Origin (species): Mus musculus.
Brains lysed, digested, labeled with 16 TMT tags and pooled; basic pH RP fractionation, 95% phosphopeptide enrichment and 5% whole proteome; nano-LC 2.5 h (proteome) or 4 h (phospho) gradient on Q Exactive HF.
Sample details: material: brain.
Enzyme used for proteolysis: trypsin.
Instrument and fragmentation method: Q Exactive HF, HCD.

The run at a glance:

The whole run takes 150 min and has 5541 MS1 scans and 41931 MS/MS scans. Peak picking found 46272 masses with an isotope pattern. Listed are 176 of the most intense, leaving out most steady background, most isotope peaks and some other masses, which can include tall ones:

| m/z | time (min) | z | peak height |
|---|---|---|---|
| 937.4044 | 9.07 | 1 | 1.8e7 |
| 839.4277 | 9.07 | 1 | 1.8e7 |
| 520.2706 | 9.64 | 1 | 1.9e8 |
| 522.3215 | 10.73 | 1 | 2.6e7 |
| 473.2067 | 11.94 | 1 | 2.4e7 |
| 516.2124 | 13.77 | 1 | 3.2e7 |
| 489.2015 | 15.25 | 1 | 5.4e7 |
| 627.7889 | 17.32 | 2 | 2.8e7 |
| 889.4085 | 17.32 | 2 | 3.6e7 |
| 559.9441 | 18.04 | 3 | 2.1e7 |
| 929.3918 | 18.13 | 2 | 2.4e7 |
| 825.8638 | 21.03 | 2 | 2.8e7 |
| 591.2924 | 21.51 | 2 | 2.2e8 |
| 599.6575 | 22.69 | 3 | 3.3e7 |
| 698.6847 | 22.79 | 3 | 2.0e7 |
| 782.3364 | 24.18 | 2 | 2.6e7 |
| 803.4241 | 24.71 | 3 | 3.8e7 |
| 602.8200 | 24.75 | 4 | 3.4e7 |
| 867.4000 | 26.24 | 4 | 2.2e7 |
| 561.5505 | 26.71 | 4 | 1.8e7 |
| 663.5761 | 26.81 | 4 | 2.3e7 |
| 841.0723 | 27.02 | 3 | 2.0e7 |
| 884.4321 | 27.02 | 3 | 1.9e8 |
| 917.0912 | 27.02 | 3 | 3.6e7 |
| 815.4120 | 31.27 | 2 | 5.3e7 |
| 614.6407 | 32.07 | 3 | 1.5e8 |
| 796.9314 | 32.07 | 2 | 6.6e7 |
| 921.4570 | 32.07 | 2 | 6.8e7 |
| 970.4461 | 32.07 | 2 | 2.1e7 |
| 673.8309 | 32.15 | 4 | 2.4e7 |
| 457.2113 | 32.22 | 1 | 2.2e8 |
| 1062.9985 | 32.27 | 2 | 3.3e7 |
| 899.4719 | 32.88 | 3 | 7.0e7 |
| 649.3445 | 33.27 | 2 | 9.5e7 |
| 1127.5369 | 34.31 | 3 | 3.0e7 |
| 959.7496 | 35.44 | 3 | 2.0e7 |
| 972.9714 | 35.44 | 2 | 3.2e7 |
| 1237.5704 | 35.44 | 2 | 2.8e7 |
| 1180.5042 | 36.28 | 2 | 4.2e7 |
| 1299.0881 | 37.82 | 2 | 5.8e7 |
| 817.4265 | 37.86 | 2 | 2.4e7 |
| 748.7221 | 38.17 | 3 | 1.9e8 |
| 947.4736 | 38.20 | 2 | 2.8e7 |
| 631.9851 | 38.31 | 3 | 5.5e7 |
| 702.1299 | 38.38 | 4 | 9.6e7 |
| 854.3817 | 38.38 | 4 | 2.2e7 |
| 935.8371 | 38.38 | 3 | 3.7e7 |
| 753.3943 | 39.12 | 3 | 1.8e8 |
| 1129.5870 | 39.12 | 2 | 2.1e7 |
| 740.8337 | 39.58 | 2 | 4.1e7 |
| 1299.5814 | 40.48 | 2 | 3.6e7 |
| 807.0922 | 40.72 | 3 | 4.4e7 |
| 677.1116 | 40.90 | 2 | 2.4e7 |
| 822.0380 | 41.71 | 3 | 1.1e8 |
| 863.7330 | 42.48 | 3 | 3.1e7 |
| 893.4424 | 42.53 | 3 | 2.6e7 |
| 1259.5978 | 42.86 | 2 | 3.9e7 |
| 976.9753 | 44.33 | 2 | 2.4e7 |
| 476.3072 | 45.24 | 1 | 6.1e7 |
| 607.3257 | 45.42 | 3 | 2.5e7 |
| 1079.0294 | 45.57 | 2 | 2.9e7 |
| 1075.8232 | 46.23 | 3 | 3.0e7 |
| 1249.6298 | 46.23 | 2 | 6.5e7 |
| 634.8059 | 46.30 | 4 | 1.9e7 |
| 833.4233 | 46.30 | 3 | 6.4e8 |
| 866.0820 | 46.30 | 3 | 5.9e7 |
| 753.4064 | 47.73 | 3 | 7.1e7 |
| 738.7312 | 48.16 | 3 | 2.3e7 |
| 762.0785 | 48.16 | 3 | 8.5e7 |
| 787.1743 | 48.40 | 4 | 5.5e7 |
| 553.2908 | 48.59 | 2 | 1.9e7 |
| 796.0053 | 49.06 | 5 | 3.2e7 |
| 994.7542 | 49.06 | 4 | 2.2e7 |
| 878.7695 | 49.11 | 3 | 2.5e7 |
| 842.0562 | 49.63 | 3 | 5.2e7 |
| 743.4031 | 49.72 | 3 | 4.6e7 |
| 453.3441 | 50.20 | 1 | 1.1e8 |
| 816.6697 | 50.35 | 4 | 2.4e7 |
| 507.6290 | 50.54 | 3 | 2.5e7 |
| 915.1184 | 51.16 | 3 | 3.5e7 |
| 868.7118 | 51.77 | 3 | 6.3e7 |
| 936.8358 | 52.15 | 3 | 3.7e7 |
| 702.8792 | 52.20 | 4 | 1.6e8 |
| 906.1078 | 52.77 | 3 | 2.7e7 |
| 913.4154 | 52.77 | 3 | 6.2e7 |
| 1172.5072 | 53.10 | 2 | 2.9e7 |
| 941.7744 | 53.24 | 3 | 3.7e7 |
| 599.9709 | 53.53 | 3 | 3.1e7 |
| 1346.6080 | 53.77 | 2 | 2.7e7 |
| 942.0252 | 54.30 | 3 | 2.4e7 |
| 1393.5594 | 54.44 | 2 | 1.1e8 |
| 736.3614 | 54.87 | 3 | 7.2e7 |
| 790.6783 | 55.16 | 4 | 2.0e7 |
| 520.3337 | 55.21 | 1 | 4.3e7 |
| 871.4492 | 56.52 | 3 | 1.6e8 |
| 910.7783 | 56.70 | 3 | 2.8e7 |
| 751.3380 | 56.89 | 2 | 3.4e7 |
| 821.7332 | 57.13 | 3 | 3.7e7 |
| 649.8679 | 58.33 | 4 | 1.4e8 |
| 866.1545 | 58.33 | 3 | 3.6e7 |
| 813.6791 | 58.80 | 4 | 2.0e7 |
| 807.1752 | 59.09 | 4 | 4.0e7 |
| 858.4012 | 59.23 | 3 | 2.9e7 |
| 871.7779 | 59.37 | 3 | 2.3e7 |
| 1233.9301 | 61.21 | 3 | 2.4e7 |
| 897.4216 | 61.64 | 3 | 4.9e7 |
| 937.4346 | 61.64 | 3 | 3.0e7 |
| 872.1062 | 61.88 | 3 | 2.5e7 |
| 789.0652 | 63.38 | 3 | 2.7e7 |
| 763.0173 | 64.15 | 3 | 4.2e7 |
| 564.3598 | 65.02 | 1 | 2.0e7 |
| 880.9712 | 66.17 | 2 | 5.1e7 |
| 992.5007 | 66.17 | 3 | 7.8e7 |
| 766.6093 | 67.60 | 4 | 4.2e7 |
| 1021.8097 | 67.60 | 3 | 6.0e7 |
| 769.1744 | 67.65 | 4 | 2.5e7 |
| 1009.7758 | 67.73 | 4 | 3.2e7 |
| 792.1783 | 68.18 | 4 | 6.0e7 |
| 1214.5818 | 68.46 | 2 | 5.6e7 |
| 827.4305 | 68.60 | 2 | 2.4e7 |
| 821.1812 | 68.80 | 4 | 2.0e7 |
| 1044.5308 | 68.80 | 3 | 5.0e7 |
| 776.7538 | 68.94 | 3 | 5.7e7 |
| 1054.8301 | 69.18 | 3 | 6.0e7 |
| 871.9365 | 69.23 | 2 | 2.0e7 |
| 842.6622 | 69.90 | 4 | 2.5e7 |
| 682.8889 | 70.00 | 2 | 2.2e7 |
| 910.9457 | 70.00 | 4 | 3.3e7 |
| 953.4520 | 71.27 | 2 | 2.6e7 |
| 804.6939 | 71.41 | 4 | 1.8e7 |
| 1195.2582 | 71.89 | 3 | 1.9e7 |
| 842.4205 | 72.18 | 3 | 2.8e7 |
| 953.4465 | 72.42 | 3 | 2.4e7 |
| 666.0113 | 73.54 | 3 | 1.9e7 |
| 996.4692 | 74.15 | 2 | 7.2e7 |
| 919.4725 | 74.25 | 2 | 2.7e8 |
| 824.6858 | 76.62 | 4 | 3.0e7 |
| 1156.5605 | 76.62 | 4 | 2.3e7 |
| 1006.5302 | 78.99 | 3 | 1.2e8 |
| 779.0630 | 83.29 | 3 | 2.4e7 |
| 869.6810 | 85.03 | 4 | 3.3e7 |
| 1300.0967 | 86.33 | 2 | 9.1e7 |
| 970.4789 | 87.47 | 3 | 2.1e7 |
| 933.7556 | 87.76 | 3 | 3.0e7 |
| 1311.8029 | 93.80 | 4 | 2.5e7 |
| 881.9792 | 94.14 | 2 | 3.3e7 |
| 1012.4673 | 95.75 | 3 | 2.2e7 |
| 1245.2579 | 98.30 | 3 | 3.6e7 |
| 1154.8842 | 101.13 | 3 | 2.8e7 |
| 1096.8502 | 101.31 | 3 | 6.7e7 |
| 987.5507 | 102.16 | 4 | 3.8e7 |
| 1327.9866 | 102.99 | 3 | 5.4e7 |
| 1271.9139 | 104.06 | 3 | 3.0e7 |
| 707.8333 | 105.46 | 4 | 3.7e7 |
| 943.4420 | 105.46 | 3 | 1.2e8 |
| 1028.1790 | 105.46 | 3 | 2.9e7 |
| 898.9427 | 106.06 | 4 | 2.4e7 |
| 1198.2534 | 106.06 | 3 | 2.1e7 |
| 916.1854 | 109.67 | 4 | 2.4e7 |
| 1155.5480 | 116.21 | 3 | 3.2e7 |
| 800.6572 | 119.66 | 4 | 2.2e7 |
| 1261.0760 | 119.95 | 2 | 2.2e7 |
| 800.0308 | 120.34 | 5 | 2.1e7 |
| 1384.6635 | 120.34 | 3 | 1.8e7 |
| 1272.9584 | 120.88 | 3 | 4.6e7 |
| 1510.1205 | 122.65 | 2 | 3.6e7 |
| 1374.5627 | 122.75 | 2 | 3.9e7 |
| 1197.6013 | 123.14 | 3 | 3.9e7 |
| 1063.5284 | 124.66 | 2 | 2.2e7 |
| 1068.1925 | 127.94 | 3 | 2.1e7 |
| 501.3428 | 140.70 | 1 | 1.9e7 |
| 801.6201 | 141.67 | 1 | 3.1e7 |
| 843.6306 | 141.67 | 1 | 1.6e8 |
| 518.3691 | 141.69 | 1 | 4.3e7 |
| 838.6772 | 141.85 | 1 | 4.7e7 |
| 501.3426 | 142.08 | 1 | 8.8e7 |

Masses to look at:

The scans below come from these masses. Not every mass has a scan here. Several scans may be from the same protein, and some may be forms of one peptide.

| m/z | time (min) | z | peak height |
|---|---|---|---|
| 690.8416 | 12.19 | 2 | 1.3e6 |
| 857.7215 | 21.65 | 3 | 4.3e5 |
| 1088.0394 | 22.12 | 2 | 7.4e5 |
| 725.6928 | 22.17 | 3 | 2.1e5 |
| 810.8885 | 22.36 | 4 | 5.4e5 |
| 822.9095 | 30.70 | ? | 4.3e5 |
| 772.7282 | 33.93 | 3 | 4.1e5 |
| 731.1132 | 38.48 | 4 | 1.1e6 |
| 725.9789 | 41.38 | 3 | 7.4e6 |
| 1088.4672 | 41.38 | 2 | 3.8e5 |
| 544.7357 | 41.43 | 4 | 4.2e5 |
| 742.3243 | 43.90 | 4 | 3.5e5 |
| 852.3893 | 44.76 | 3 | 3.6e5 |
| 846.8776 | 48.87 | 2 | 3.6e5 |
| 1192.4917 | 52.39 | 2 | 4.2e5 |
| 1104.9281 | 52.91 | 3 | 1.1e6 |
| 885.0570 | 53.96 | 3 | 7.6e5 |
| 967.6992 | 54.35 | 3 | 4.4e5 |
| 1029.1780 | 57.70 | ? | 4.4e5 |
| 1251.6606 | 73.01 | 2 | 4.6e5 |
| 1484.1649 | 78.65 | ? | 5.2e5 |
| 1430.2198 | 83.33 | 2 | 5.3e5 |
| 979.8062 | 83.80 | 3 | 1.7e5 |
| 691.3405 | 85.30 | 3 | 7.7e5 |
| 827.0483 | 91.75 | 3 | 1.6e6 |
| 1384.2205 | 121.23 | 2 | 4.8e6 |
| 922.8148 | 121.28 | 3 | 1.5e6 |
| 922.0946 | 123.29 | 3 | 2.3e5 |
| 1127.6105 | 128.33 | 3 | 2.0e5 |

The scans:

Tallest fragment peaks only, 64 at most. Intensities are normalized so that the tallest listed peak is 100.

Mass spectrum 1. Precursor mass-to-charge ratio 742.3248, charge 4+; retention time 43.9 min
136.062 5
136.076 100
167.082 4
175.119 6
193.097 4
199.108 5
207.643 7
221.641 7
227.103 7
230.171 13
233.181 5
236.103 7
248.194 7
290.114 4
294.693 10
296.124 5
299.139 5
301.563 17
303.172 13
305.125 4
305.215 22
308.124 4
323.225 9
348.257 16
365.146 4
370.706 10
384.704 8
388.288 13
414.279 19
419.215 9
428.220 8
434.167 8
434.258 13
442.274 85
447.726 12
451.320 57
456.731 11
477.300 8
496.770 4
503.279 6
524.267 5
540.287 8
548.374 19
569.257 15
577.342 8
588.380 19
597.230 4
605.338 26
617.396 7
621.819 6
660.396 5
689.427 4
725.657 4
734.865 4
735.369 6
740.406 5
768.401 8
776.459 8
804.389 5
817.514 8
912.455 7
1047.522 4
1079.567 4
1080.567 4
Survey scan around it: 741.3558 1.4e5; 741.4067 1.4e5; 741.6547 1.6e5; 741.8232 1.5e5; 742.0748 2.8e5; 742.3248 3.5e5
Interpreted peaks: {"136.08": "immonium Y", "199.11": "internal PE-CO", "221.64": "b1 2+", "227.10": "internal PE", "290.11": "internal YSG-H2O", "294.69": "y2 2+", "303.17": "b2 2+", "305.22": "whole tag", "308.12": "internal YSG", "384.70": "b3 2+", "414.28": "a1", "419.22": "b4-H2O 2+", "428.22": "b4 2+", "442.27": "b1", "447.73": "b5-H2O 2+", "451.32": "y1", "456.73": "b5 2+", "496.77": "y6 2+", "540.29": "y7 2+", "577.34": "a2", "588.38": "y2", "605.34": "b2", "621.82": "y8 2+", "689.43": "y3", "734.87": "y10 2+", "735.37": "y10 2+ isotope", "740.41": "a3", "768.40": "b3", "776.46": "y4", "912.46": "b5", "1079.57": "y7", "1080.57": "y7 isotope"}
Possible sequences:
- (tmtpro)-HYYSGYSS(ph)S(ph)PEYSSESTHK(tmtpro) isolated at M+2 (0.25)
- (tmtpro)-HYYSGYS(ph)SS(ph)PEYSSESTHK(tmtpro) isolated at M+2 (0.25)
- (tmtpro)-HYYSGY(ph)SSS(ph)PEYSSESTHK(tmtpro) isolated at M+2 (0.20)
- (tmtpro)-HYYSGYS(ph)S(ph)SPEYSSESTHK(tmtpro) isolated at M+2 (0.05)
- none of these (0.25)
The doubt is over which residue is modified.
From: Protein phosphatase 1 regulatory subunit 29 (Elfn2, Q68FM6), if the peptide is right

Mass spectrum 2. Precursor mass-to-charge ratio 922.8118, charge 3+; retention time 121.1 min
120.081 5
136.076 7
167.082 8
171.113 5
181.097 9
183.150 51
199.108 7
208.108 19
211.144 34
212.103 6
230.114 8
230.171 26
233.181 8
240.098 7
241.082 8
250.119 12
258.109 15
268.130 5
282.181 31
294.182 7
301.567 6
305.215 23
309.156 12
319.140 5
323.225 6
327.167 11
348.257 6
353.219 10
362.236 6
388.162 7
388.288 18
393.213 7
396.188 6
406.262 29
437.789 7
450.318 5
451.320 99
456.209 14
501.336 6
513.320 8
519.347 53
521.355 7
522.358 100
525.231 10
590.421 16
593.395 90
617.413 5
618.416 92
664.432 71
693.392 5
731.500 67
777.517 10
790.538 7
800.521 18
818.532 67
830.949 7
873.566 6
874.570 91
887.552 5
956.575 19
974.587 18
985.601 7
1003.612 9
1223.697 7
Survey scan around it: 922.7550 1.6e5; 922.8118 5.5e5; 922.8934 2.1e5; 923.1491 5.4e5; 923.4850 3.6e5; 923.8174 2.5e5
Interpreted peaks: {"171.11": "internal PT-CO", "181.10": "internal PT-H2O", "183.15": "internal PL-CO", "199.11": "internal PT", "211.14": "internal PL", "212.10": "internal TQ-H2O", "230.11": "internal TQ", "240.10": "internal QE-H2O", "258.11": "internal QE", "282.18": "internal PLA", "305.22": "whole tag", "309.16": "internal PTQ-H2O", "327.17": "internal PTQ", "353.22": "internal PLAA", "406.26": "b1", "437.79": "y6 2+", "451.32": "y1", "456.21": "internal PTQE", "501.34": "b2-H2O", "519.35": "b2", "522.36": "y2", "590.42": "a3", "593.40": "y3", "618.42": "b3", "664.43": "y4", "731.50": "b4", "777.52": "y5", "790.54": "a5", "800.52": "b5-H2O", "818.53": "b5", "874.57": "y6", "887.55": "b6-H2O", "974.59": "b7-H3PO4", "985.60": "y7-H2O", "1003.61": "y7"}
Possible sequences:
- (tmtpro)-TLVLSSS(ph)PTS(ph)PTQEPLAAAK(tmtpro) (0.70)
- (tmtpro)-TLVLSS(ph)SPTS(ph)PTQEPLAAAK(tmtpro) (0.10)
- (tmtpro)-TLVLSSS(ph)PT(ph)SPTQEPLAAAK(tmtpro) (0.05)
- (tmtpro)-TLVLSSS(ph)PTSPT(ph)QEPLAAAK(tmtpro) (0.05)
The doubt is over which residue is modified.
From: Rab-3A-interacting protein (Rab3ip, Q68EF0)

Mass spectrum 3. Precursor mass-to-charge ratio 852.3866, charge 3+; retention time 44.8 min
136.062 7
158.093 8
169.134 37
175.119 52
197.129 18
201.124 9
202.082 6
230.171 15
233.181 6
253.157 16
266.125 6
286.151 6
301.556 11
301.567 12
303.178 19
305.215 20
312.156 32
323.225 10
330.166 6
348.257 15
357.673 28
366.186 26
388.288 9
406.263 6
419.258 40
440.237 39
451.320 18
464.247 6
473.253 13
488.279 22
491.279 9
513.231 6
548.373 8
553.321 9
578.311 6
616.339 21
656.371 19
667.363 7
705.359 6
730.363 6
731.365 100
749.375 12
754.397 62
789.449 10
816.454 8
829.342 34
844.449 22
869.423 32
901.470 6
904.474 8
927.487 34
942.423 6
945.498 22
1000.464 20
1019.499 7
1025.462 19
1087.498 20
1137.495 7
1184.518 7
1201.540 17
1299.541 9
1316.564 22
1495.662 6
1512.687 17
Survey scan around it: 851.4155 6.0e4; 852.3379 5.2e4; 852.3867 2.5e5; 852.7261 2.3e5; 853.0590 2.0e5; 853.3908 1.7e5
Interpreted peaks: {"158.09": "y1-NH3", "169.13": "internal PV-CO", "175.12": "y1", "197.13": "internal PV", "202.08": "internal NS", "266.13": "internal HQ", "286.15": "y2-NH3", "303.18": "y2", "305.22": "whole tag", "312.16": "internal PVD", "330.17": "internal DIT", "419.26": "b1", "440.24": "y3", "488.28": "b2-H3PO4", "513.23": "internal PVDNS", "553.32": "y4", "616.34": "b3-H3PO4", "667.36": "y5", "731.37": "b4-H3PO4", "754.40": "y6", "829.34": "b4", "844.45": "b5-H3PO4", "869.42": "y7", "942.42": "b5", "945.50": "b6-H3PO4", "1000.46": "y8", "1025.46": "b6-H2O", "1087.50": "y9", "1184.52": "y10-NH3", "1201.54": "y10", "1299.54": "y11-NH3", "1316.56": "y11", "1495.66": "y13-NH3", "1512.69": "y13"}
Possible sequences:
- (tmtpro)-NS(ph)QDITPVDNSMDSNIHQR (0.99)
From: Neogenin (Neo1, P97798)

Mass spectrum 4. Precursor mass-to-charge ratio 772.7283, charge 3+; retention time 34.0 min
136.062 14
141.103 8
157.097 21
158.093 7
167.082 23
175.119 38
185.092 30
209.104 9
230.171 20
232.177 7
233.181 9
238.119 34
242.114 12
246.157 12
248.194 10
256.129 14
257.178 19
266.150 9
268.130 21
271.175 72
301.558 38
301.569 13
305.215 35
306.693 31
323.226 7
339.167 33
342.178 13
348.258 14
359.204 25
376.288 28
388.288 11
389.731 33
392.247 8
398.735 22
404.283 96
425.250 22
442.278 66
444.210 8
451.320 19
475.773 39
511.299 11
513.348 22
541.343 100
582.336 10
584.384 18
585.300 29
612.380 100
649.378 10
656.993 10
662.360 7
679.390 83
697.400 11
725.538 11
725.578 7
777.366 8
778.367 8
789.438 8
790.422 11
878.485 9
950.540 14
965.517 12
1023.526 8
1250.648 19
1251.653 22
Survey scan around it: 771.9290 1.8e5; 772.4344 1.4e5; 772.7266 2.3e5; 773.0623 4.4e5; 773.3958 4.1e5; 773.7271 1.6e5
Interpreted peaks: {"157.10": "internal PS-CO", "158.09": "y1-NH3", "167.08": "internal PS-H2O", "175.12": "y1", "185.09": "internal PS", "209.10": "internal HA", "238.12": "internal APS-H2O", "246.16": "y2", "256.13": "internal APS", "271.18": "b2 2+", "305.22": "whole tag", "306.69": "b3 2+", "376.29": "a1", "389.73": "b5-H2O 2+", "398.74": "b5 2+", "404.28": "b1", "425.25": "y4-NH3", "442.28": "y4", "444.21": "y8-H2O 2+", "475.77": "b7-H2O 2+", "511.30": "y5-H3PO4", "513.35": "a2", "541.34": "b2", "582.34": "y6-H3PO4", "584.38": "a3", "612.38": "b3", "679.39": "y7-H3PO4", "777.37": "y7", "878.49": "y9-H3PO4", "950.54": "b7-H2O", "965.52": "y10-H3PO4", "1250.65": "y13-H3PO4", "1251.65": "y13-H3PO4 isotope"}
Possible sequences:
- (tmtpro)-VHAPSATPSTSAQPAS(ph)PVAR (0.99)
From: SH2 domain-containing protein 3C (Sh2d3c, Q9QZS8)

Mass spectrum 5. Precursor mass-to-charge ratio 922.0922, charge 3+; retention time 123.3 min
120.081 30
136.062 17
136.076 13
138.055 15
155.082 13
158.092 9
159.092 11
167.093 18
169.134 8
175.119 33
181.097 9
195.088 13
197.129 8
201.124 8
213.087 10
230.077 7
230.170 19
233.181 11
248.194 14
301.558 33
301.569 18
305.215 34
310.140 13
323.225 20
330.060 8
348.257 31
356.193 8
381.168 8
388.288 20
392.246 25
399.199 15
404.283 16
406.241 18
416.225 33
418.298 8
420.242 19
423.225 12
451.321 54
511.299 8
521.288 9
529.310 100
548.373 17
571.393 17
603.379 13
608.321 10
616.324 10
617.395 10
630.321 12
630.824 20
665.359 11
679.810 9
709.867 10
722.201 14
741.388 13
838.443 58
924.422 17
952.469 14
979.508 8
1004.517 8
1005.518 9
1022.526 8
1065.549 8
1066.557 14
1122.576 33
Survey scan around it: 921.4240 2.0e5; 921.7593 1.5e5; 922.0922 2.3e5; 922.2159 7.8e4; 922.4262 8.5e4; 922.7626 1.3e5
Interpreted peaks: {"120.08": "immonium F", "158.09": "y1-NH3", "159.09": "immonium W", "175.12": "y1", "305.22": "whole tag", "310.14": "internal PPD", "381.17": "internal GHW", "392.25": "b1", "399.20": "y4-NH3", "416.23": "y4", "423.23": "internal PPDI", "511.30": "y5-H2O", "529.31": "y5", "630.32": "b10-H3PO4 2+", "630.82": "b10-H3PO4 2+ isotope", "665.36": "b4-H3PO4", "741.39": "y7", "838.44": "y8", "952.47": "b7-H3PO4", "1022.53": "y10-H3PO4", "1065.55": "b8-H3PO4", "1066.56": "b8-H3PO4 isotope", "1122.58": "b9-H3PO4"}
Possible sequences:
- (tmtpro)-SFGS(ph)GTELGHWVTT(ph)PPDIPGSR isolated at M+2 (0.40)
- (tmtpro)-SFGSGT(ph)ELGHWVTT(ph)PPDIPGSR isolated at M+2 (0.30)
- (tmtpro)-SFGS(ph)GTELGHWVT(ph)TPPDIPGSR isolated at M+2 (0.15)
- (tmtpro)-SFGSGT(ph)ELGHWVT(ph)TPPDIPGSR isolated at M+2 (0.10)
The doubt is over which residue is modified.
From: Mitochondrial outer membrane protein SLC25A46 (Slc25a46, Q9CQS4)

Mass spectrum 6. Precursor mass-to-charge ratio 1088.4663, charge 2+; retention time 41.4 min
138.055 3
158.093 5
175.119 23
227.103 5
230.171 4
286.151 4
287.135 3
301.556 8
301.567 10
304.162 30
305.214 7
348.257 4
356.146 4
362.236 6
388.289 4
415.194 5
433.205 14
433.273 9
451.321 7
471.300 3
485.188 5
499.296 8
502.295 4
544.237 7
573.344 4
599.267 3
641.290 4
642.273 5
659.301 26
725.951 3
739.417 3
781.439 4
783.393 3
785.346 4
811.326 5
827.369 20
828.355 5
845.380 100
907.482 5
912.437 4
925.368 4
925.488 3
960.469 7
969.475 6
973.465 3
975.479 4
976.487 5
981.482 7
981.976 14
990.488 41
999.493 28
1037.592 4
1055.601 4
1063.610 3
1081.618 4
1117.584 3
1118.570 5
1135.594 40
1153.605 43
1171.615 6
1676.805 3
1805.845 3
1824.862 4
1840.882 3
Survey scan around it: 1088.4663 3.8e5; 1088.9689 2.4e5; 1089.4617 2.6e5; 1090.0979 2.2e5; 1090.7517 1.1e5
Interpreted peaks: {"158.09": "y1-NH3", "175.12": "y1", "227.10": "internal PE", "286.15": "y2-H2O", "287.14": "y2-NH3", "304.16": "y2", "305.21": "whole tag", "356.15": "internal PEE", "362.24": "b1", "415.19": "y3-H2O", "433.21": "y3", "471.30": "a2", "485.19": "internal PEEE", "499.30": "b2", "544.24": "y4-H2O", "641.29": "y5-H2O", "642.27": "y5-NH3", "659.30": "y5", "781.44": "b5-H3PO4", "827.37": "y6-H2O", "828.36": "y6-NH3", "845.38": "y6"}
Possible sequences:
- (tmtpro)-GHGS(ph)RGS(ph)LDWPEEER (0.99)
From: Centrosomal protein of 170 kDa protein B (Cep170b, Q80U49)

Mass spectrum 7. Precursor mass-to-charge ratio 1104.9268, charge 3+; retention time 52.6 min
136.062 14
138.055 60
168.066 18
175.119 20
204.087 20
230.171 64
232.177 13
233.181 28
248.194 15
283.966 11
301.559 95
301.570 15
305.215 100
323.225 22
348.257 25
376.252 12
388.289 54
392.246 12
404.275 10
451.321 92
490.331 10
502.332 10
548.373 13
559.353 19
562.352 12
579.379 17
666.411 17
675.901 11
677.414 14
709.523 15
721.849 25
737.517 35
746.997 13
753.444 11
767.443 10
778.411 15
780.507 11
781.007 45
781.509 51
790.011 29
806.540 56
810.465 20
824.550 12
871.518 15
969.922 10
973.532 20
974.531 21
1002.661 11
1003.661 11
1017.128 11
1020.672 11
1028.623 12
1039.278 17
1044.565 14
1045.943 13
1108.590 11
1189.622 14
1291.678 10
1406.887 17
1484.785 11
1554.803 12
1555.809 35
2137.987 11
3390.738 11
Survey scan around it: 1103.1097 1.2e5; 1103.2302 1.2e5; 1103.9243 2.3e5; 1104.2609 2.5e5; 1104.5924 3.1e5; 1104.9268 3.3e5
Interpreted peaks: {"305.22": "whole tag", "451.32": "y1", "562.35": "y2-NH3", "579.38": "y2", "666.41": "y3", "709.52": "a1", "737.52": "b1", "753.44": "y4", "790.01": "b7-H3PO4 2+", "806.54": "b2-H2O", "810.47": "y5", "824.55": "b2", "973.53": "y6", "974.53": "y6 isotope", "1002.66": "b4-H2O", "1003.66": "b4-H2O isotope", "1020.67": "b4", "1044.57": "y7"}
Possible sequences:
- (tmtpro)-K(tmtpro)SPVGK(tmtpro)S(ph)PPATGS(ph)AYGSSQK(tmtpro) isolated at M+2 (0.55)
- (tmtpro)-K(tmtpro)SPVGK(tmtpro)S(ph)PPAT(ph)GSAYGSSQK(tmtpro) isolated at M+2 (0.35)
The doubt is over which residue is modified.
From: Thyroid hormone receptor-associated protein 3 (Thrap3, Q569Z6)

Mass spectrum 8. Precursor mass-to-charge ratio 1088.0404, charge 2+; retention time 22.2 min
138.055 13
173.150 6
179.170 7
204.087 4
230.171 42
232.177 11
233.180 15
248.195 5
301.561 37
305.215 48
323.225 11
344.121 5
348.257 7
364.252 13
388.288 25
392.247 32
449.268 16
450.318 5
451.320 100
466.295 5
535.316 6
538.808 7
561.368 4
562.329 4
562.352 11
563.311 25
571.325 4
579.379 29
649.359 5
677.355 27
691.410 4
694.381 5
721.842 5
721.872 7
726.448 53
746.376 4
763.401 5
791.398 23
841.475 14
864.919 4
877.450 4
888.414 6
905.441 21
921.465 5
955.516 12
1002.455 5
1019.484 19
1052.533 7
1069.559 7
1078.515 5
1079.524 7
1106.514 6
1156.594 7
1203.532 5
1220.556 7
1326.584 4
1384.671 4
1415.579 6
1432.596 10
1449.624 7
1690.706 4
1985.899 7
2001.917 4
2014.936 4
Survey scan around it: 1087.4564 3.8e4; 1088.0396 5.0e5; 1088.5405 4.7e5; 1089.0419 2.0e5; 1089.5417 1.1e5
Interpreted peaks: {"305.22": "whole tag", "344.12": "internal NND", "364.25": "a1", "392.25": "b1", "449.27": "b2", "451.32": "y1", "535.32": "a3", "561.37": "y2-H2O", "562.35": "y2-NH3", "563.31": "b3", "579.38": "y2", "649.36": "a4", "677.36": "b4", "726.45": "y3", "763.40": "a5", "791.40": "b5", "841.48": "y4", "877.45": "a6", "888.41": "b6-NH3", "905.44": "b6", "955.52": "y5", "1002.46": "b7-NH3", "1019.48": "b7", "1052.53": "y6-NH3", "1069.56": "y6", "1078.52": "a8", "1079.52": "precursor-NH3 2+", "1106.51": "b8", "1156.59": "y7", "1203.53": "b9-NH3", "1220.56": "b9", "1384.67": "y9", "1432.60": "b11-NH3", "1449.62": "b11"}
Possible sequences:
- (tmtpro)-SGNNNNNSNNDFQK(tmtpro) (0.99)
From: Thyroid hormone receptor-associated protein 3 (Thrap3, Q569Z6)

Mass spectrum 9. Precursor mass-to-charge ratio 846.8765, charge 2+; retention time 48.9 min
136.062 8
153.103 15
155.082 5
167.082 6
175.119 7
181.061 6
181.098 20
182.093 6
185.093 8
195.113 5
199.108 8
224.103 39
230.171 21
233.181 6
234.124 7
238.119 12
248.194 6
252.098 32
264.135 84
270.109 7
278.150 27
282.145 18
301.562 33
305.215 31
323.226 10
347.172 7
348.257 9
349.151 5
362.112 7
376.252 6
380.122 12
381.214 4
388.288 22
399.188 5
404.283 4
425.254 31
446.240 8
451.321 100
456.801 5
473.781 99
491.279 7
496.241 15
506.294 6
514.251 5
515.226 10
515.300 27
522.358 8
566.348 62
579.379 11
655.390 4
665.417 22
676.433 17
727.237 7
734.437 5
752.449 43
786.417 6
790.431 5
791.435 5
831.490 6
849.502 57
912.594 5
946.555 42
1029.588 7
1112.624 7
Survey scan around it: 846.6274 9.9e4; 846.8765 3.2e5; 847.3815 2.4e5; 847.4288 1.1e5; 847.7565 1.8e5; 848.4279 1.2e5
Interpreted peaks: {"167.08": "internal PS-H2O", "181.10": "internal PT-H2O", "185.09": "internal PS", "195.11": "internal PP", "199.11": "internal PT", "264.14": "internal PPS-H2O", "270.11": "b3-H3PO4", "282.15": "internal PPS", "305.22": "whole tag", "362.11": "internal PTT(ph)-H2O", "380.12": "internal PTT(ph)", "381.21": "internal PPSV", "399.19": "internal PSVD", "451.32": "y1", "473.78": "y6 2+", "496.24": "internal PPSVD", "515.30": "y7-H3PO4 2+", "566.35": "y2", "665.42": "y3", "734.44": "y4-H2O", "752.45": "y4", "831.49": "y5-H2O", "849.50": "y5", "946.56": "y6", "1029.59": "y7-H3PO4"}
Possible sequences:
- (ac)-SS(ph)APTT(ph)PPSVDK(tmtpro) (0.70)
- (ac)-S(ph)SAPTT(ph)PPSVDK(tmtpro) (0.25)
The doubt is over which residue is modified.
From: Serine/threonine-protein phosphatase 2A 56 kDa regulatory subunit epsilon isoform (Ppp2r5e, Q61151)

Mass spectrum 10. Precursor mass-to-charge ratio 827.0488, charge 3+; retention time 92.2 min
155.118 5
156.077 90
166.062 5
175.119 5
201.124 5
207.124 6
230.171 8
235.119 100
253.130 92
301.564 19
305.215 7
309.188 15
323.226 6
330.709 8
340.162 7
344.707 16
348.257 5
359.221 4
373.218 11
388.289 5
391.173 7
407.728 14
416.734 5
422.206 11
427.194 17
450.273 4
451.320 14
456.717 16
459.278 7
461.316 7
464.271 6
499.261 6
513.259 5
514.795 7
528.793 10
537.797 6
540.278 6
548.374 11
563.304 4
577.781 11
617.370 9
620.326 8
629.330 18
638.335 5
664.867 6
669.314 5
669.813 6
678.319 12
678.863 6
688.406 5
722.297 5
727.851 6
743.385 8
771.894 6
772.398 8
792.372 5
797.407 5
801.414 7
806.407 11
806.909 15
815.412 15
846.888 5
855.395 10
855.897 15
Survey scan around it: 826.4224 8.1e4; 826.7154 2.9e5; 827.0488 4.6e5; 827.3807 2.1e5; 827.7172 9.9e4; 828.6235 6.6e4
Interpreted peaks: none made
Possible sequences: unassigned

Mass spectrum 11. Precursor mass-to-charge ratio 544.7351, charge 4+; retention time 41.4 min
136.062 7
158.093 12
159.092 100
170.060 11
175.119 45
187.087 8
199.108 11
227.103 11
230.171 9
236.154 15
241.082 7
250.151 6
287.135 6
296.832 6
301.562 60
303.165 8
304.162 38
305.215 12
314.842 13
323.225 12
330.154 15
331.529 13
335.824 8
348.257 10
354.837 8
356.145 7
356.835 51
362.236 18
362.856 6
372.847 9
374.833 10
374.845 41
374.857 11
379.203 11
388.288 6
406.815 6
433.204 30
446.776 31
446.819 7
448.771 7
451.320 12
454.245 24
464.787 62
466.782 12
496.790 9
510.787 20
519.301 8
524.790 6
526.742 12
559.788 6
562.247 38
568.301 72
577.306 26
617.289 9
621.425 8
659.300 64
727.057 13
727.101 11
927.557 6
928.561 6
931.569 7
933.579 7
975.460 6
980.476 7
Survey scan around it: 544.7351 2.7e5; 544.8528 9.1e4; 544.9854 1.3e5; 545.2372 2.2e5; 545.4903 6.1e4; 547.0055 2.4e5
Same neutral mass as scan 6, in a different charge state and at about the same time. Recurring here: that scan's b1, y1, y2, y3 and y5.
Interpreted peaks: {"158.09": "y1-NH3", "159.09": "immonium W", "175.12": "y1", "250.15": "b2 2+", "287.14": "y2-NH3", "304.16": "y2", "305.22": "whole tag", "330.15": "y5 2+", "356.15": "internal PEE", "362.24": "b1", "433.20": "y3", "562.25": "y4", "617.29": "b9-H3PO4 2+", "659.30": "y5"}
Possible sequences:
- (tmtpro)-GHGS(ph)RGS(ph)LDWPEEER (0.99)
From: Centrosomal protein of 170 kDa protein B (Cep170b, Q80U49)

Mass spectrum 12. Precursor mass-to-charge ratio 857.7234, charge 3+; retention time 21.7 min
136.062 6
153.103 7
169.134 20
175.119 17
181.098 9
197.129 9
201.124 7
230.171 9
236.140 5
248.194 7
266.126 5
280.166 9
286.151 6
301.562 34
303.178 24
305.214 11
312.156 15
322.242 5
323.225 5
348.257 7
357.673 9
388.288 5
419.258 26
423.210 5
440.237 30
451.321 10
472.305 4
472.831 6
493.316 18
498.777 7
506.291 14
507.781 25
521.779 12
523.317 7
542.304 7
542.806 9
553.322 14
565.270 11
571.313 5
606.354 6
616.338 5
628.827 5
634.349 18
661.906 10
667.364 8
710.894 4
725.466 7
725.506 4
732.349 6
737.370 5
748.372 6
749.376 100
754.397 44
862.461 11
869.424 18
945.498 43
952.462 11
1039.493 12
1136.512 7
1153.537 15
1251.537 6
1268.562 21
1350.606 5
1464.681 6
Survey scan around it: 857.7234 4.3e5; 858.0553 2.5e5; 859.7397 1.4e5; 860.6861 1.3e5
Relative to scan 3, this peptide measures about 16.01 Da heavier. Shared peaks include that scan's b1, y1, y2, y3, y4, y5, y6 and y7.
Interpreted peaks: {"169.13": "internal PV-CO", "175.12": "y1", "197.13": "internal PV", "266.13": "internal HQ", "286.15": "y2-NH3", "303.18": "y2", "305.21": "whole tag", "312.16": "internal PVD", "419.26": "b1", "423.21": "y3-NH3", "440.24": "y3", "506.29": "b2", "553.32": "y4", "606.35": "a3", "616.34": "b3-H2O", "634.35": "b3", "667.36": "y5", "732.35": "b4-NH3", "737.37": "y6-NH3", "749.38": "b4", "754.40": "y6", "862.46": "b5", "869.42": "y7", "945.50": "b6-H3PO4", "952.46": "y8-CH4SO", "1039.49": "y9-CH4SO", "1153.54": "y10-CH4SO", "1268.56": "y11-CH4SO", "1464.68": "y13-CH4SO"}
Possible sequences:
- (tmtpro)-NSQDIT(ph)PVDNSM(ox)DSNIHQR (0.99)
From: Neogenin (Neo1, P97798)

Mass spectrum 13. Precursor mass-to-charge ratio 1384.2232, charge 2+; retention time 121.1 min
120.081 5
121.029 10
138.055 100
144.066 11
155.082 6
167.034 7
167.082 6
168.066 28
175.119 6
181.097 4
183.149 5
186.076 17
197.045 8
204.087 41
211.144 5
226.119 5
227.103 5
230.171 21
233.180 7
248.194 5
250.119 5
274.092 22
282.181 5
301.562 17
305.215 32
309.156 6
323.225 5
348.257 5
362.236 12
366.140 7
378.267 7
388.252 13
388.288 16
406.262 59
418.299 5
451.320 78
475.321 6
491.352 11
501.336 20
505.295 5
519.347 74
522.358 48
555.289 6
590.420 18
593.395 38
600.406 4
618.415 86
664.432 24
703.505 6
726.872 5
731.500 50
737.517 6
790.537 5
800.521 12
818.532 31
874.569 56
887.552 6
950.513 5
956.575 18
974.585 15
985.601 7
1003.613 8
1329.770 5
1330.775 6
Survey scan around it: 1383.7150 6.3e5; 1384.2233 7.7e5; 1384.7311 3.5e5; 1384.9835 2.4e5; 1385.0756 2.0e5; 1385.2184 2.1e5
Interpreted peaks: {"183.15": "internal PL-CO", "211.14": "internal PL", "227.10": "internal EP", "282.18": "internal PLA", "305.22": "whole tag", "378.27": "a1", "406.26": "b1", "451.32": "y1", "491.35": "a2", "501.34": "b2-H2O", "519.35": "b2", "522.36": "y2", "590.42": "a3", "593.40": "y3", "600.41": "b3-H2O", "618.42": "b3", "664.43": "y4", "703.51": "a4", "731.50": "b4", "790.54": "a5", "800.52": "b5-H2O", "818.53": "b5", "874.57": "y6", "887.55": "b6-H2O", "974.59": "b7-H3PO4", "985.60": "y7-H2O", "1003.61": "y7", "1329.77": "y10", "1330.78": "y10 isotope"}
Possible sequences:
- (tmtpro)-TLVLSSS(ph)PTS(ph)PTQEPLAAAK(tmtpro) isolated at M+1 (0.55)
- (tmtpro)-TLVLSS(ph)SPTS(ph)PTQEPLAAAK(tmtpro) isolated at M+1 (0.25)
- (tmtpro)-TLVLSSS(ph)PT(ph)SPTQEPLAAAK(tmtpro) isolated at M+1 (0.05)
The doubt is over which residue is modified.
From: Rab-3A-interacting protein (Rab3ip, Q68EF0)

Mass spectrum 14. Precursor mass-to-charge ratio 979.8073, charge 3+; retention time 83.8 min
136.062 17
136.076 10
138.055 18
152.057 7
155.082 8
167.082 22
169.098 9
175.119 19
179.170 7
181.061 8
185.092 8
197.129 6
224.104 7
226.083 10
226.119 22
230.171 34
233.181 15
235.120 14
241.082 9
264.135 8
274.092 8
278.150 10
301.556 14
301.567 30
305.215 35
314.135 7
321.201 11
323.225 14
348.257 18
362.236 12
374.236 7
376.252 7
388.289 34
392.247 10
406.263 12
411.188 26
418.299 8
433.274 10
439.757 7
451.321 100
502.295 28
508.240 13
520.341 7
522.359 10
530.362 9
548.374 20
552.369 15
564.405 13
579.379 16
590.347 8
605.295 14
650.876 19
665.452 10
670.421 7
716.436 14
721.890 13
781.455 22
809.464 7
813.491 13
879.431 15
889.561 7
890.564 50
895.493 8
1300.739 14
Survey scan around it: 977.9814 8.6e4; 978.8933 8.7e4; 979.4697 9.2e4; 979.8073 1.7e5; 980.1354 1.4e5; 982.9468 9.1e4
Interpreted peaks: {"305.22": "whole tag", "314.14": "internal PTD", "362.24": "b1", "411.19": "internal PPTD", "433.27": "b2", "451.32": "y1", "502.30": "b3-H3PO4", "508.24": "internal PPPTD", "552.37": "y2", "605.30": "internal PPPPTD", "650.88": "y9 2+", "665.45": "y3", "879.43": "b6-H3PO4", "890.56": "y5", "1300.74": "y9"}
Possible sequences:
- (tmtpro)-GAS(ph)PVT(ph)PSTT(ph)PPPPTDPQLTK(tmtpro) (0.60)
- (tmtpro)-GAS(ph)PVT(ph)PS(ph)TTPPPPTDPQLTK(tmtpro) (0.15)
- (tmtpro)-GAS(ph)PVT(ph)PST(ph)TPPPPTDPQLTK(tmtpro) (0.10)
- none of these (0.15)
The doubt is over which residue is modified.
From: Centrosomal protein of 170 kDa protein B (Cep170b, Q80U49)

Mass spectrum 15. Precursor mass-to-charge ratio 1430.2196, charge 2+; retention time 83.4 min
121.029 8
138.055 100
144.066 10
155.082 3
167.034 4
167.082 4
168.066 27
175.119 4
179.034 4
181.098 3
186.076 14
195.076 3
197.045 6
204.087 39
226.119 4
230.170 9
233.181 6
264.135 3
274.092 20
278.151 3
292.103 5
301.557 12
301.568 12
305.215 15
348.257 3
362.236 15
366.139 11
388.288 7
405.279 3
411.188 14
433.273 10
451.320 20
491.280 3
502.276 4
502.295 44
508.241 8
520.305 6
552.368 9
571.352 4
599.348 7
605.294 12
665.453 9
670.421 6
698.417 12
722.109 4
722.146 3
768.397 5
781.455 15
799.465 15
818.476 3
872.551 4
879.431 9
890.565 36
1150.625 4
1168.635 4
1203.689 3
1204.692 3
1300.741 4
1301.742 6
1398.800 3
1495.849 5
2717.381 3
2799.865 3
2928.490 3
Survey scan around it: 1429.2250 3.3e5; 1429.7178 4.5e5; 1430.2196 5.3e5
Interpreted peaks: {"305.22": "whole tag", "362.24": "b1", "405.28": "a2", "411.19": "internal PPTD", "433.27": "b2", "451.32": "y1", "502.30": "b3-H3PO4", "508.24": "internal PPPTD", "552.37": "y2", "599.35": "b4-H3PO4", "605.29": "internal PPPPTD", "665.45": "y3", "698.42": "b5-H3PO4", "799.47": "b6-H3PO4", "872.55": "y5-H2O", "879.43": "b6-H2O", "890.57": "y5", "1203.69": "y8", "1204.69": "y8 isotope", "1300.74": "y9", "1301.74": "y9 isotope"}
Possible sequences:
- (tmtpro)-GAS(ph)PVTPSTT(ph)PPPPTDPQLTK(tmtpro) isolated at M+2 (0.65)
- (tmtpro)-GAS(ph)PVTPST(ph)TPPPPTDPQLTK(tmtpro) isolated at M+2 (0.15)
- (tmtpro)-GAS(ph)PVTPS(ph)TTPPPPTDPQLTK(tmtpro) isolated at M+2 (0.10)
The doubt is over which residue is modified.
From: Centrosomal protein of 170 kDa protein B (Cep170b, Q80U49)

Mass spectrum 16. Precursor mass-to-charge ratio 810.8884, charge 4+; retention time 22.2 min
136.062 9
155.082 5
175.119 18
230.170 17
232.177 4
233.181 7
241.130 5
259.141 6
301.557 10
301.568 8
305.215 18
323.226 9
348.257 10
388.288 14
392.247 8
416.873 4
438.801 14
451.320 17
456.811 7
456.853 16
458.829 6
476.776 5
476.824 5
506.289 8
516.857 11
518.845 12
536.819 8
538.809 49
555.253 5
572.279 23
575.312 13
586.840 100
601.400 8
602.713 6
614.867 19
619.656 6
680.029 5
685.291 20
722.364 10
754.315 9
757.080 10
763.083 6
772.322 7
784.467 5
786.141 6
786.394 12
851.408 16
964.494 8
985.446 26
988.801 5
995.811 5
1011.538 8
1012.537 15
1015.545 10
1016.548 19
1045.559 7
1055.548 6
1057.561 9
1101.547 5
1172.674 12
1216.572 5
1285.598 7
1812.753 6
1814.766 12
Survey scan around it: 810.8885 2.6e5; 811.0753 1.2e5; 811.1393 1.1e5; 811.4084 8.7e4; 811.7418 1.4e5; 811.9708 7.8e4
Interpreted peaks: {"175.12": "y1", "305.22": "whole tag", "506.29": "b3", "555.25": "y5-NH3", "572.28": "y5", "575.31": "b4-H2O", "586.84": "y8 2+", "601.40": "internal PAK(tmtpro)", "619.66": "y14 3+", "685.29": "internal PRDNSD", "722.36": "b5", "786.14": "precursor-H3PO4 4+", "786.39": "precursor-H3PO4 4+ isotope", "851.41": "b6", "964.49": "b7", "985.45": "b16-H3PO4 2+", "1101.55": "b8", "1172.67": "y8", "1216.57": "b9", "1285.60": "b10-H3PO4"}
Possible sequences:
- (tmtpro)-GGSSEELHDS(ph)PRDNSDPAK(tmtpro)PGNER isolated at M+1 (0.80)
- (tmtpro)-GGSSEELHDSPRDNS(ph)DPAK(tmtpro)PGNER isolated at M+1 (0.05)
The doubt is over which residue is modified.
From: Hepatoma-derived growth factor-related protein 2 (Hdgfl2, Q3UMU9)

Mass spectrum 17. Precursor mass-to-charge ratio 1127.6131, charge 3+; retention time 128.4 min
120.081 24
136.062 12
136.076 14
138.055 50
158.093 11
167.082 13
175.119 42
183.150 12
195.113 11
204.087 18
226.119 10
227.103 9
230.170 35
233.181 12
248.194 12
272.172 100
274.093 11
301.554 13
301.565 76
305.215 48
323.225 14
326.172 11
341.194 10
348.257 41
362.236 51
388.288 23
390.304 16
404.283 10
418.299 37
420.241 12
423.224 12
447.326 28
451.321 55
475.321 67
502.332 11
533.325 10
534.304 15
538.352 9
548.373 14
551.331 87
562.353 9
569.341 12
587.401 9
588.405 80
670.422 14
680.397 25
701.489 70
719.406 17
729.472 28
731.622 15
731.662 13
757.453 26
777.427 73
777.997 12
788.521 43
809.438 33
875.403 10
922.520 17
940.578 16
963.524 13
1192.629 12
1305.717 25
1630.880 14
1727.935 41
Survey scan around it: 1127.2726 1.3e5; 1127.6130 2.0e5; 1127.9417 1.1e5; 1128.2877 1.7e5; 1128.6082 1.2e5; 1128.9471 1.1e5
Interpreted peaks: {"158.09": "y1-NH3", "175.12": "y1", "195.11": "internal PP", "227.10": "internal PE", "272.17": "y2", "305.22": "whole tag", "326.17": "internal PID", "341.19": "y3-H3PO4", "362.24": "b1", "423.22": "internal PPID", "447.33": "a2", "475.32": "b2", "551.33": "y5-H3PO4", "588.41": "b3", "701.49": "b4", "729.47": "b9-H3PO4 2+", "777.43": "y7-H3PO4", "778.00": "b10-H3PO4 2+", "788.52": "b5", "875.40": "y7", "940.58": "b13-H3PO4 2+", "963.52": "y9-H3PO4", "1192.63": "y11-H3PO4", "1305.72": "y12-H3PO4", "1630.88": "y15-H3PO4", "1727.94": "y16-H3PO4"}
Possible sequences:
- (tmtpro)-GILISPAK(tmtpro)S(ph)PPIDLTQSVPEPLS(ph)PR (0.99)
From: Structure-specific endonuclease subunit SLX4 (Slx4, Q6P1D7)

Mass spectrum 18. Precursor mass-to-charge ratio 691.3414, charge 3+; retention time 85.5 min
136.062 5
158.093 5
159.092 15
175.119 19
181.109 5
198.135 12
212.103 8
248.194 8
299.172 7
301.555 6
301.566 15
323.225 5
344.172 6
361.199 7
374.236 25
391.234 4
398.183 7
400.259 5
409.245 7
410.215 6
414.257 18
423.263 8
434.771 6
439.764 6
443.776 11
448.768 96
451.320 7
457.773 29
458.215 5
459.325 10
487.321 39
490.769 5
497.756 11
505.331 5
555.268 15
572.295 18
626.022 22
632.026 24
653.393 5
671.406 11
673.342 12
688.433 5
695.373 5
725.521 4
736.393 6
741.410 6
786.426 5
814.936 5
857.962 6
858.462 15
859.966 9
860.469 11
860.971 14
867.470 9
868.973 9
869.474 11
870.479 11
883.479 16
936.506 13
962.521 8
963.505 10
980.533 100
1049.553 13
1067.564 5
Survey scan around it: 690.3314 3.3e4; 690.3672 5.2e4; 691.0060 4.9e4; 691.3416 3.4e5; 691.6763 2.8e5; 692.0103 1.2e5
Interpreted peaks: {"158.09": "y1-NH3", "159.09": "immonium W", "175.12": "y1", "212.10": "internal PN", "344.17": "y2-NH3", "361.20": "y2", "398.18": "internal PNW", "409.25": "internal PPIT", "414.26": "b5-H3PO4 2+", "458.22": "y3-NH3", "487.32": "b2-H3PO4", "490.77": "y8 2+", "497.76": "b6-H3PO4 2+", "555.27": "y4-NH3", "572.30": "y4", "671.41": "b4-H3PO4", "673.34": "y5", "695.37": "y12-H3PO4 2+", "786.43": "y6", "883.48": "y7", "962.52": "y8-H2O", "963.51": "y8-NH3", "980.53": "y8", "1049.55": "y9-H3PO4"}
Possible sequences:
- (tmtpro)-S(ph)LPSRS(ph)PPITPNWR (0.90)
- (tmtpro)-SLPS(ph)RS(ph)PPITPNWR (0.10)
The doubt is over which residue is modified.
From: Tyrosine-protein phosphatase non-receptor type 3 (Ptpn3, A2ALK8)

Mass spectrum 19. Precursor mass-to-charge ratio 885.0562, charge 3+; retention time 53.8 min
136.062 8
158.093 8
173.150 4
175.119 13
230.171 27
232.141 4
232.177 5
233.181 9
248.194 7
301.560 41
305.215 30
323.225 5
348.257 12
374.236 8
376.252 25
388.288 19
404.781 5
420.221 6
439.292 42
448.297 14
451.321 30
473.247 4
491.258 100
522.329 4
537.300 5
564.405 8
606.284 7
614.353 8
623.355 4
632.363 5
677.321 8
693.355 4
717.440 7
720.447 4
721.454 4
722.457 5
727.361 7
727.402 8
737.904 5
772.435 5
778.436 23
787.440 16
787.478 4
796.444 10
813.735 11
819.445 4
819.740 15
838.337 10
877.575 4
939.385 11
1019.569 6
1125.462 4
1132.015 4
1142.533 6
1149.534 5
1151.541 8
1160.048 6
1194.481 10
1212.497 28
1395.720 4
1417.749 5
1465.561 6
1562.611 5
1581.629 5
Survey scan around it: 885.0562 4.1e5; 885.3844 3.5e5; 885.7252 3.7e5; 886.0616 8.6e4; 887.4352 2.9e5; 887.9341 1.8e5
Interpreted peaks: {"158.09": "y1-NH3", "175.12": "y1", "232.14": "y2", "305.22": "whole tag", "348.26": "a1", "376.25": "b1", "404.78": "b2 2+", "420.22": "y4", "439.29": "b3-H3PO4 2+", "473.25": "y5-H2O", "491.26": "y5", "606.28": "y6", "632.36": "b7-H3PO4 2+", "677.32": "y7", "838.34": "y8", "877.58": "b3-H3PO4", "939.39": "y9", "1125.46": "y10", "1194.48": "y11-H3PO4"}
Possible sequences:
- [+304.2071]-AK[+304.2071]S[+79.9663]PSSDS[+79.9663]WTC[+58.0055]ADASTGR (0.30)
- [+304.2071]-AK[+304.2071]S[+79.9663]PSS[+79.9663]DSWTC[+58.0055]ADASTGR (0.25)
- [+304.2071]-AK[+304.2071]S[+79.9663]PS[+79.9663]SDSWTC[+58.0055]ADASTGR (0.20)
- none of these (0.25)
The doubt is over which residue is modified.
From: ADP-ribosylation factor GTPase-activating protein 1 (Arfgap1, Q9EPJ9), if the peptide is right

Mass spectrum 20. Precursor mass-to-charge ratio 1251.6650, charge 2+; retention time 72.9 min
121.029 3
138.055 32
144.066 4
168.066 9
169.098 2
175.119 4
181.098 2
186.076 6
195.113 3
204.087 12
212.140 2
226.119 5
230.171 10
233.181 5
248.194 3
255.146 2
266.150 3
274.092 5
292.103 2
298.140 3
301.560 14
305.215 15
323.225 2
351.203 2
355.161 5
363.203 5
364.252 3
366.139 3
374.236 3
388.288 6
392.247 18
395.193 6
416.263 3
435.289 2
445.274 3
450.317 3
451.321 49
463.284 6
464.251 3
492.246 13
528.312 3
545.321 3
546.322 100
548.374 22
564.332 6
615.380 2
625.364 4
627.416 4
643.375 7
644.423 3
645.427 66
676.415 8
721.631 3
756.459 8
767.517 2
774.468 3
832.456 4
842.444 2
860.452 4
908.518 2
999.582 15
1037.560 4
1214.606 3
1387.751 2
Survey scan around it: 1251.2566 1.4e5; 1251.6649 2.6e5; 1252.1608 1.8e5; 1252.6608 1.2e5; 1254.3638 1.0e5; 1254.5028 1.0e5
Interpreted peaks: {"169.10": "internal PA", "195.11": "internal PP", "226.12": "internal PQ", "266.15": "internal PPA", "298.14": "internal PAE", "305.22": "whole tag", "355.16": "internal PQE", "363.20": "internal PPPA", "364.25": "a1", "392.25": "b1", "395.19": "internal PPAE", "435.29": "a2", "445.27": "b2-H2O", "451.32": "y1", "463.28": "b2", "492.25": "internal PPPAE", "546.32": "b3-H3PO4", "548.37": "y2", "627.42": "y3-H2O", "643.38": "b4-H3PO4", "645.43": "y3", "756.46": "y4-H2O", "774.47": "y4", "908.52": "b7-H3PO4", "999.58": "y6", "1037.56": "b8-H3PO4"}
Possible sequences:
- (tmtpro)-SAT(ph)PPPAEPASLPQEPPK(tmtpro) (0.55)
- (tmtpro)-SATPPPAEPAS(ph)LPQEPPK(tmtpro) (0.45)
The doubt is over which residue is modified.
From: Ras GTPase-activating protein-binding protein 2 (G3bp2, P97379)

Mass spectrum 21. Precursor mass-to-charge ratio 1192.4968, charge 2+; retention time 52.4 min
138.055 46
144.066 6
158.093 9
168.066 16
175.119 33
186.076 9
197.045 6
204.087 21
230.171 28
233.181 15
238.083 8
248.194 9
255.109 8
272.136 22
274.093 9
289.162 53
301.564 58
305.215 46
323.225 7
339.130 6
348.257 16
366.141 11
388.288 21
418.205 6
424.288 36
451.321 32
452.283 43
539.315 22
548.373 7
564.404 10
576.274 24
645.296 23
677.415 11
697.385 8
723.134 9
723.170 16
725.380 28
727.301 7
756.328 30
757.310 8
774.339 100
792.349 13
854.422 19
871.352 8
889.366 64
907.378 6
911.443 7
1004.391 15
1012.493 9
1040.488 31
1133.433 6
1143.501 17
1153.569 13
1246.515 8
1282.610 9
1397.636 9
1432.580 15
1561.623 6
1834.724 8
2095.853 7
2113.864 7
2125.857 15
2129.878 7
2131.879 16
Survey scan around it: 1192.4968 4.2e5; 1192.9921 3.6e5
Interpreted peaks: {"158.09": "y1-NH3", "175.12": "y1", "272.14": "y2-NH3", "289.16": "y2", "305.22": "whole tag", "418.21": "y3", "424.29": "a1", "452.28": "b1", "539.32": "b2", "576.27": "y5", "645.30": "y6-H3PO4", "697.39": "a4", "725.38": "b4", "774.34": "y7-H3PO4", "854.42": "b5", "889.37": "y8-H3PO4", "911.44": "b6", "1004.39": "y9-H3PO4", "1012.49": "a7", "1040.49": "b7", "1133.43": "y10-H3PO4", "1143.50": "precursor-H3PO4 2+", "1153.57": "b8", "1246.52": "y11-H3PO4", "1282.61": "b9", "1397.64": "b10", "1432.58": "y13-H3PO4", "1561.62": "y14-H3PO4", "1834.72": "y17-H3PO4"}
Possible sequences:
- (tmtpro)-FSGEEGEIEDDES(ph)GTENR (0.98)
From: Thyroid hormone receptor-associated protein 3 (Thrap3, Q569Z6)

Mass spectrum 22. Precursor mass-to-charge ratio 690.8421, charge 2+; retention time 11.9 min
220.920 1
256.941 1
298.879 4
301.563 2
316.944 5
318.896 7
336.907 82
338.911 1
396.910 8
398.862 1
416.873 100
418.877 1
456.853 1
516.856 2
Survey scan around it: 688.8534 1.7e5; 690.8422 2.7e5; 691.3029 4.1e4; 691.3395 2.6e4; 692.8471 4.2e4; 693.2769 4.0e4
Interpreted peaks: none made
Possible sequences: not identified

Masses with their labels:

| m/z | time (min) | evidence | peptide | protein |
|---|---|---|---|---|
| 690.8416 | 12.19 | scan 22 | unassigned | - |
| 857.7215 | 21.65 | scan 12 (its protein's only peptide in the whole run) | (tmtpro)-NSQDIT(ph)PVDNSM(ox)DSNIHQR | Neo1 (rests on one peptide) |
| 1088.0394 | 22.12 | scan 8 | (tmtpro)-SGNNNNNSNNDFQK(tmtpro) | Thrap3 |
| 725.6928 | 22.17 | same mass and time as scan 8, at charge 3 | (tmtpro)-SGNNNNNSNNDFQK(tmtpro) | Thrap3 |
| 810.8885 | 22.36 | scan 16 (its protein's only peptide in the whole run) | (tmtpro)-GGSSEELHDS(ph)PRDNSDPAK(tmtpro)PGNER isolated at M+1 (site uncertain) | Hdgfl2 (rests on one peptide) |
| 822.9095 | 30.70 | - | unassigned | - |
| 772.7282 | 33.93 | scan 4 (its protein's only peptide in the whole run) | (tmtpro)-VHAPSATPSTSAQPAS(ph)PVAR | Sh2d3c (rests on one peptide) |
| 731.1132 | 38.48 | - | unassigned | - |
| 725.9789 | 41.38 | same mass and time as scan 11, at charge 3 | (tmtpro)-GHGS(ph)RGS(ph)LDWPEEER | Cep170b |
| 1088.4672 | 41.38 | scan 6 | (tmtpro)-GHGS(ph)RGS(ph)LDWPEEER | Cep170b |
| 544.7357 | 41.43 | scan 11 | (tmtpro)-GHGS(ph)RGS(ph)LDWPEEER | Cep170b |
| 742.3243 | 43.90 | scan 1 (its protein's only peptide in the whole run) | (tmtpro)-HYYSGYSS(ph)S(ph)PEYSSESTHK(tmtpro) isolated at M+2 (only a guess) | Elfn2, if the peptide is right (rests on one peptide) |
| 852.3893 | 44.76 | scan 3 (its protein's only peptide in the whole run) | (tmtpro)-NS(ph)QDITPVDNSMDSNIHQR | Neo1 (rests on one peptide) |
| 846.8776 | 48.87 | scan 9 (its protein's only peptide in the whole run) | (ac)-SS(ph)APTT(ph)PPSVDK(tmtpro) (site uncertain) | Ppp2r5e (rests on one peptide) |
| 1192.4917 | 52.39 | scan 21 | (tmtpro)-FSGEEGEIEDDES(ph)GTENR | Thrap3 |
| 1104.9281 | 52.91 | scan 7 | (tmtpro)-K(tmtpro)SPVGK(tmtpro)S(ph)PPATGS(ph)AYGSSQK(tmtpro) isolated at M+2 (site uncertain) | Thrap3 |
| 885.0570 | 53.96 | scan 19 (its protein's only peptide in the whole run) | [+304.2071]-AK[+304.2071]S[+79.9663]PSSDS[+79.9663]WTC[+58.0055]ADASTGR (only a guess) | Arfgap1, if the peptide is right (rests on one peptide) |
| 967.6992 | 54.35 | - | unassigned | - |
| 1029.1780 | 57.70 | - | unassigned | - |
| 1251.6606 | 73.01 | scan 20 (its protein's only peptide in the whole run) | (tmtpro)-SAT(ph)PPPAEPASLPQEPPK(tmtpro) (site uncertain) | G3bp2 (rests on one peptide) |
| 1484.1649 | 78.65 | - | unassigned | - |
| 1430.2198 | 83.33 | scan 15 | (tmtpro)-GAS(ph)PVTPSTT(ph)PPPPTDPQLTK(tmtpro) isolated at M+2 (site uncertain) | Cep170b |
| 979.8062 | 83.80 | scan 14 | (tmtpro)-GAS(ph)PVT(ph)PSTT(ph)PPPPTDPQLTK(tmtpro) (site uncertain) | Cep170b |
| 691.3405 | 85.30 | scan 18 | (tmtpro)-S(ph)LPSRS(ph)PPITPNWR (site uncertain) | Ptpn3 |
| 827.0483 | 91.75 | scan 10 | unassigned | - |
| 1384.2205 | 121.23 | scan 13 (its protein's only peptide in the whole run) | (tmtpro)-TLVLSSS(ph)PTS(ph)PTQEPLAAAK(tmtpro) isolated at M+1 (site uncertain) | Rab3ip (rests on one peptide) |
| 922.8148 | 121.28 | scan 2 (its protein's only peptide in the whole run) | (tmtpro)-TLVLSSS(ph)PTS(ph)PTQEPLAAAK(tmtpro) (site uncertain) | Rab3ip (rests on one peptide) |
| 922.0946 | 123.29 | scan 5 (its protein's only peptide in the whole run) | (tmtpro)-SFGS(ph)GTELGHWVTT(ph)PPDIPGSR isolated at M+2 (site uncertain) | Slc25a46 (rests on one peptide) |
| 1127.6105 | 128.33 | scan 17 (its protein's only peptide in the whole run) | (tmtpro)-GILISPAK(tmtpro)S(ph)PPIDLTQSVPEPLS(ph)PR | Slx4 (rests on one peptide) |

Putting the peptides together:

- Scans 6, 11, 14 and 15: 2 peptides of Centrosomal protein of 170 kDa protein B (Cep170b, Q80U49). These scans cover residues 532-552 and 1026-1040 of its 1574 residues.
- Scans 7, 8 and 21: 3 peptides of Thyroid hormone receptor-associated protein 3 (Thrap3, Q569Z6). These scans cover residues 314-333, 845-858 and 923-940 of its 951 residues.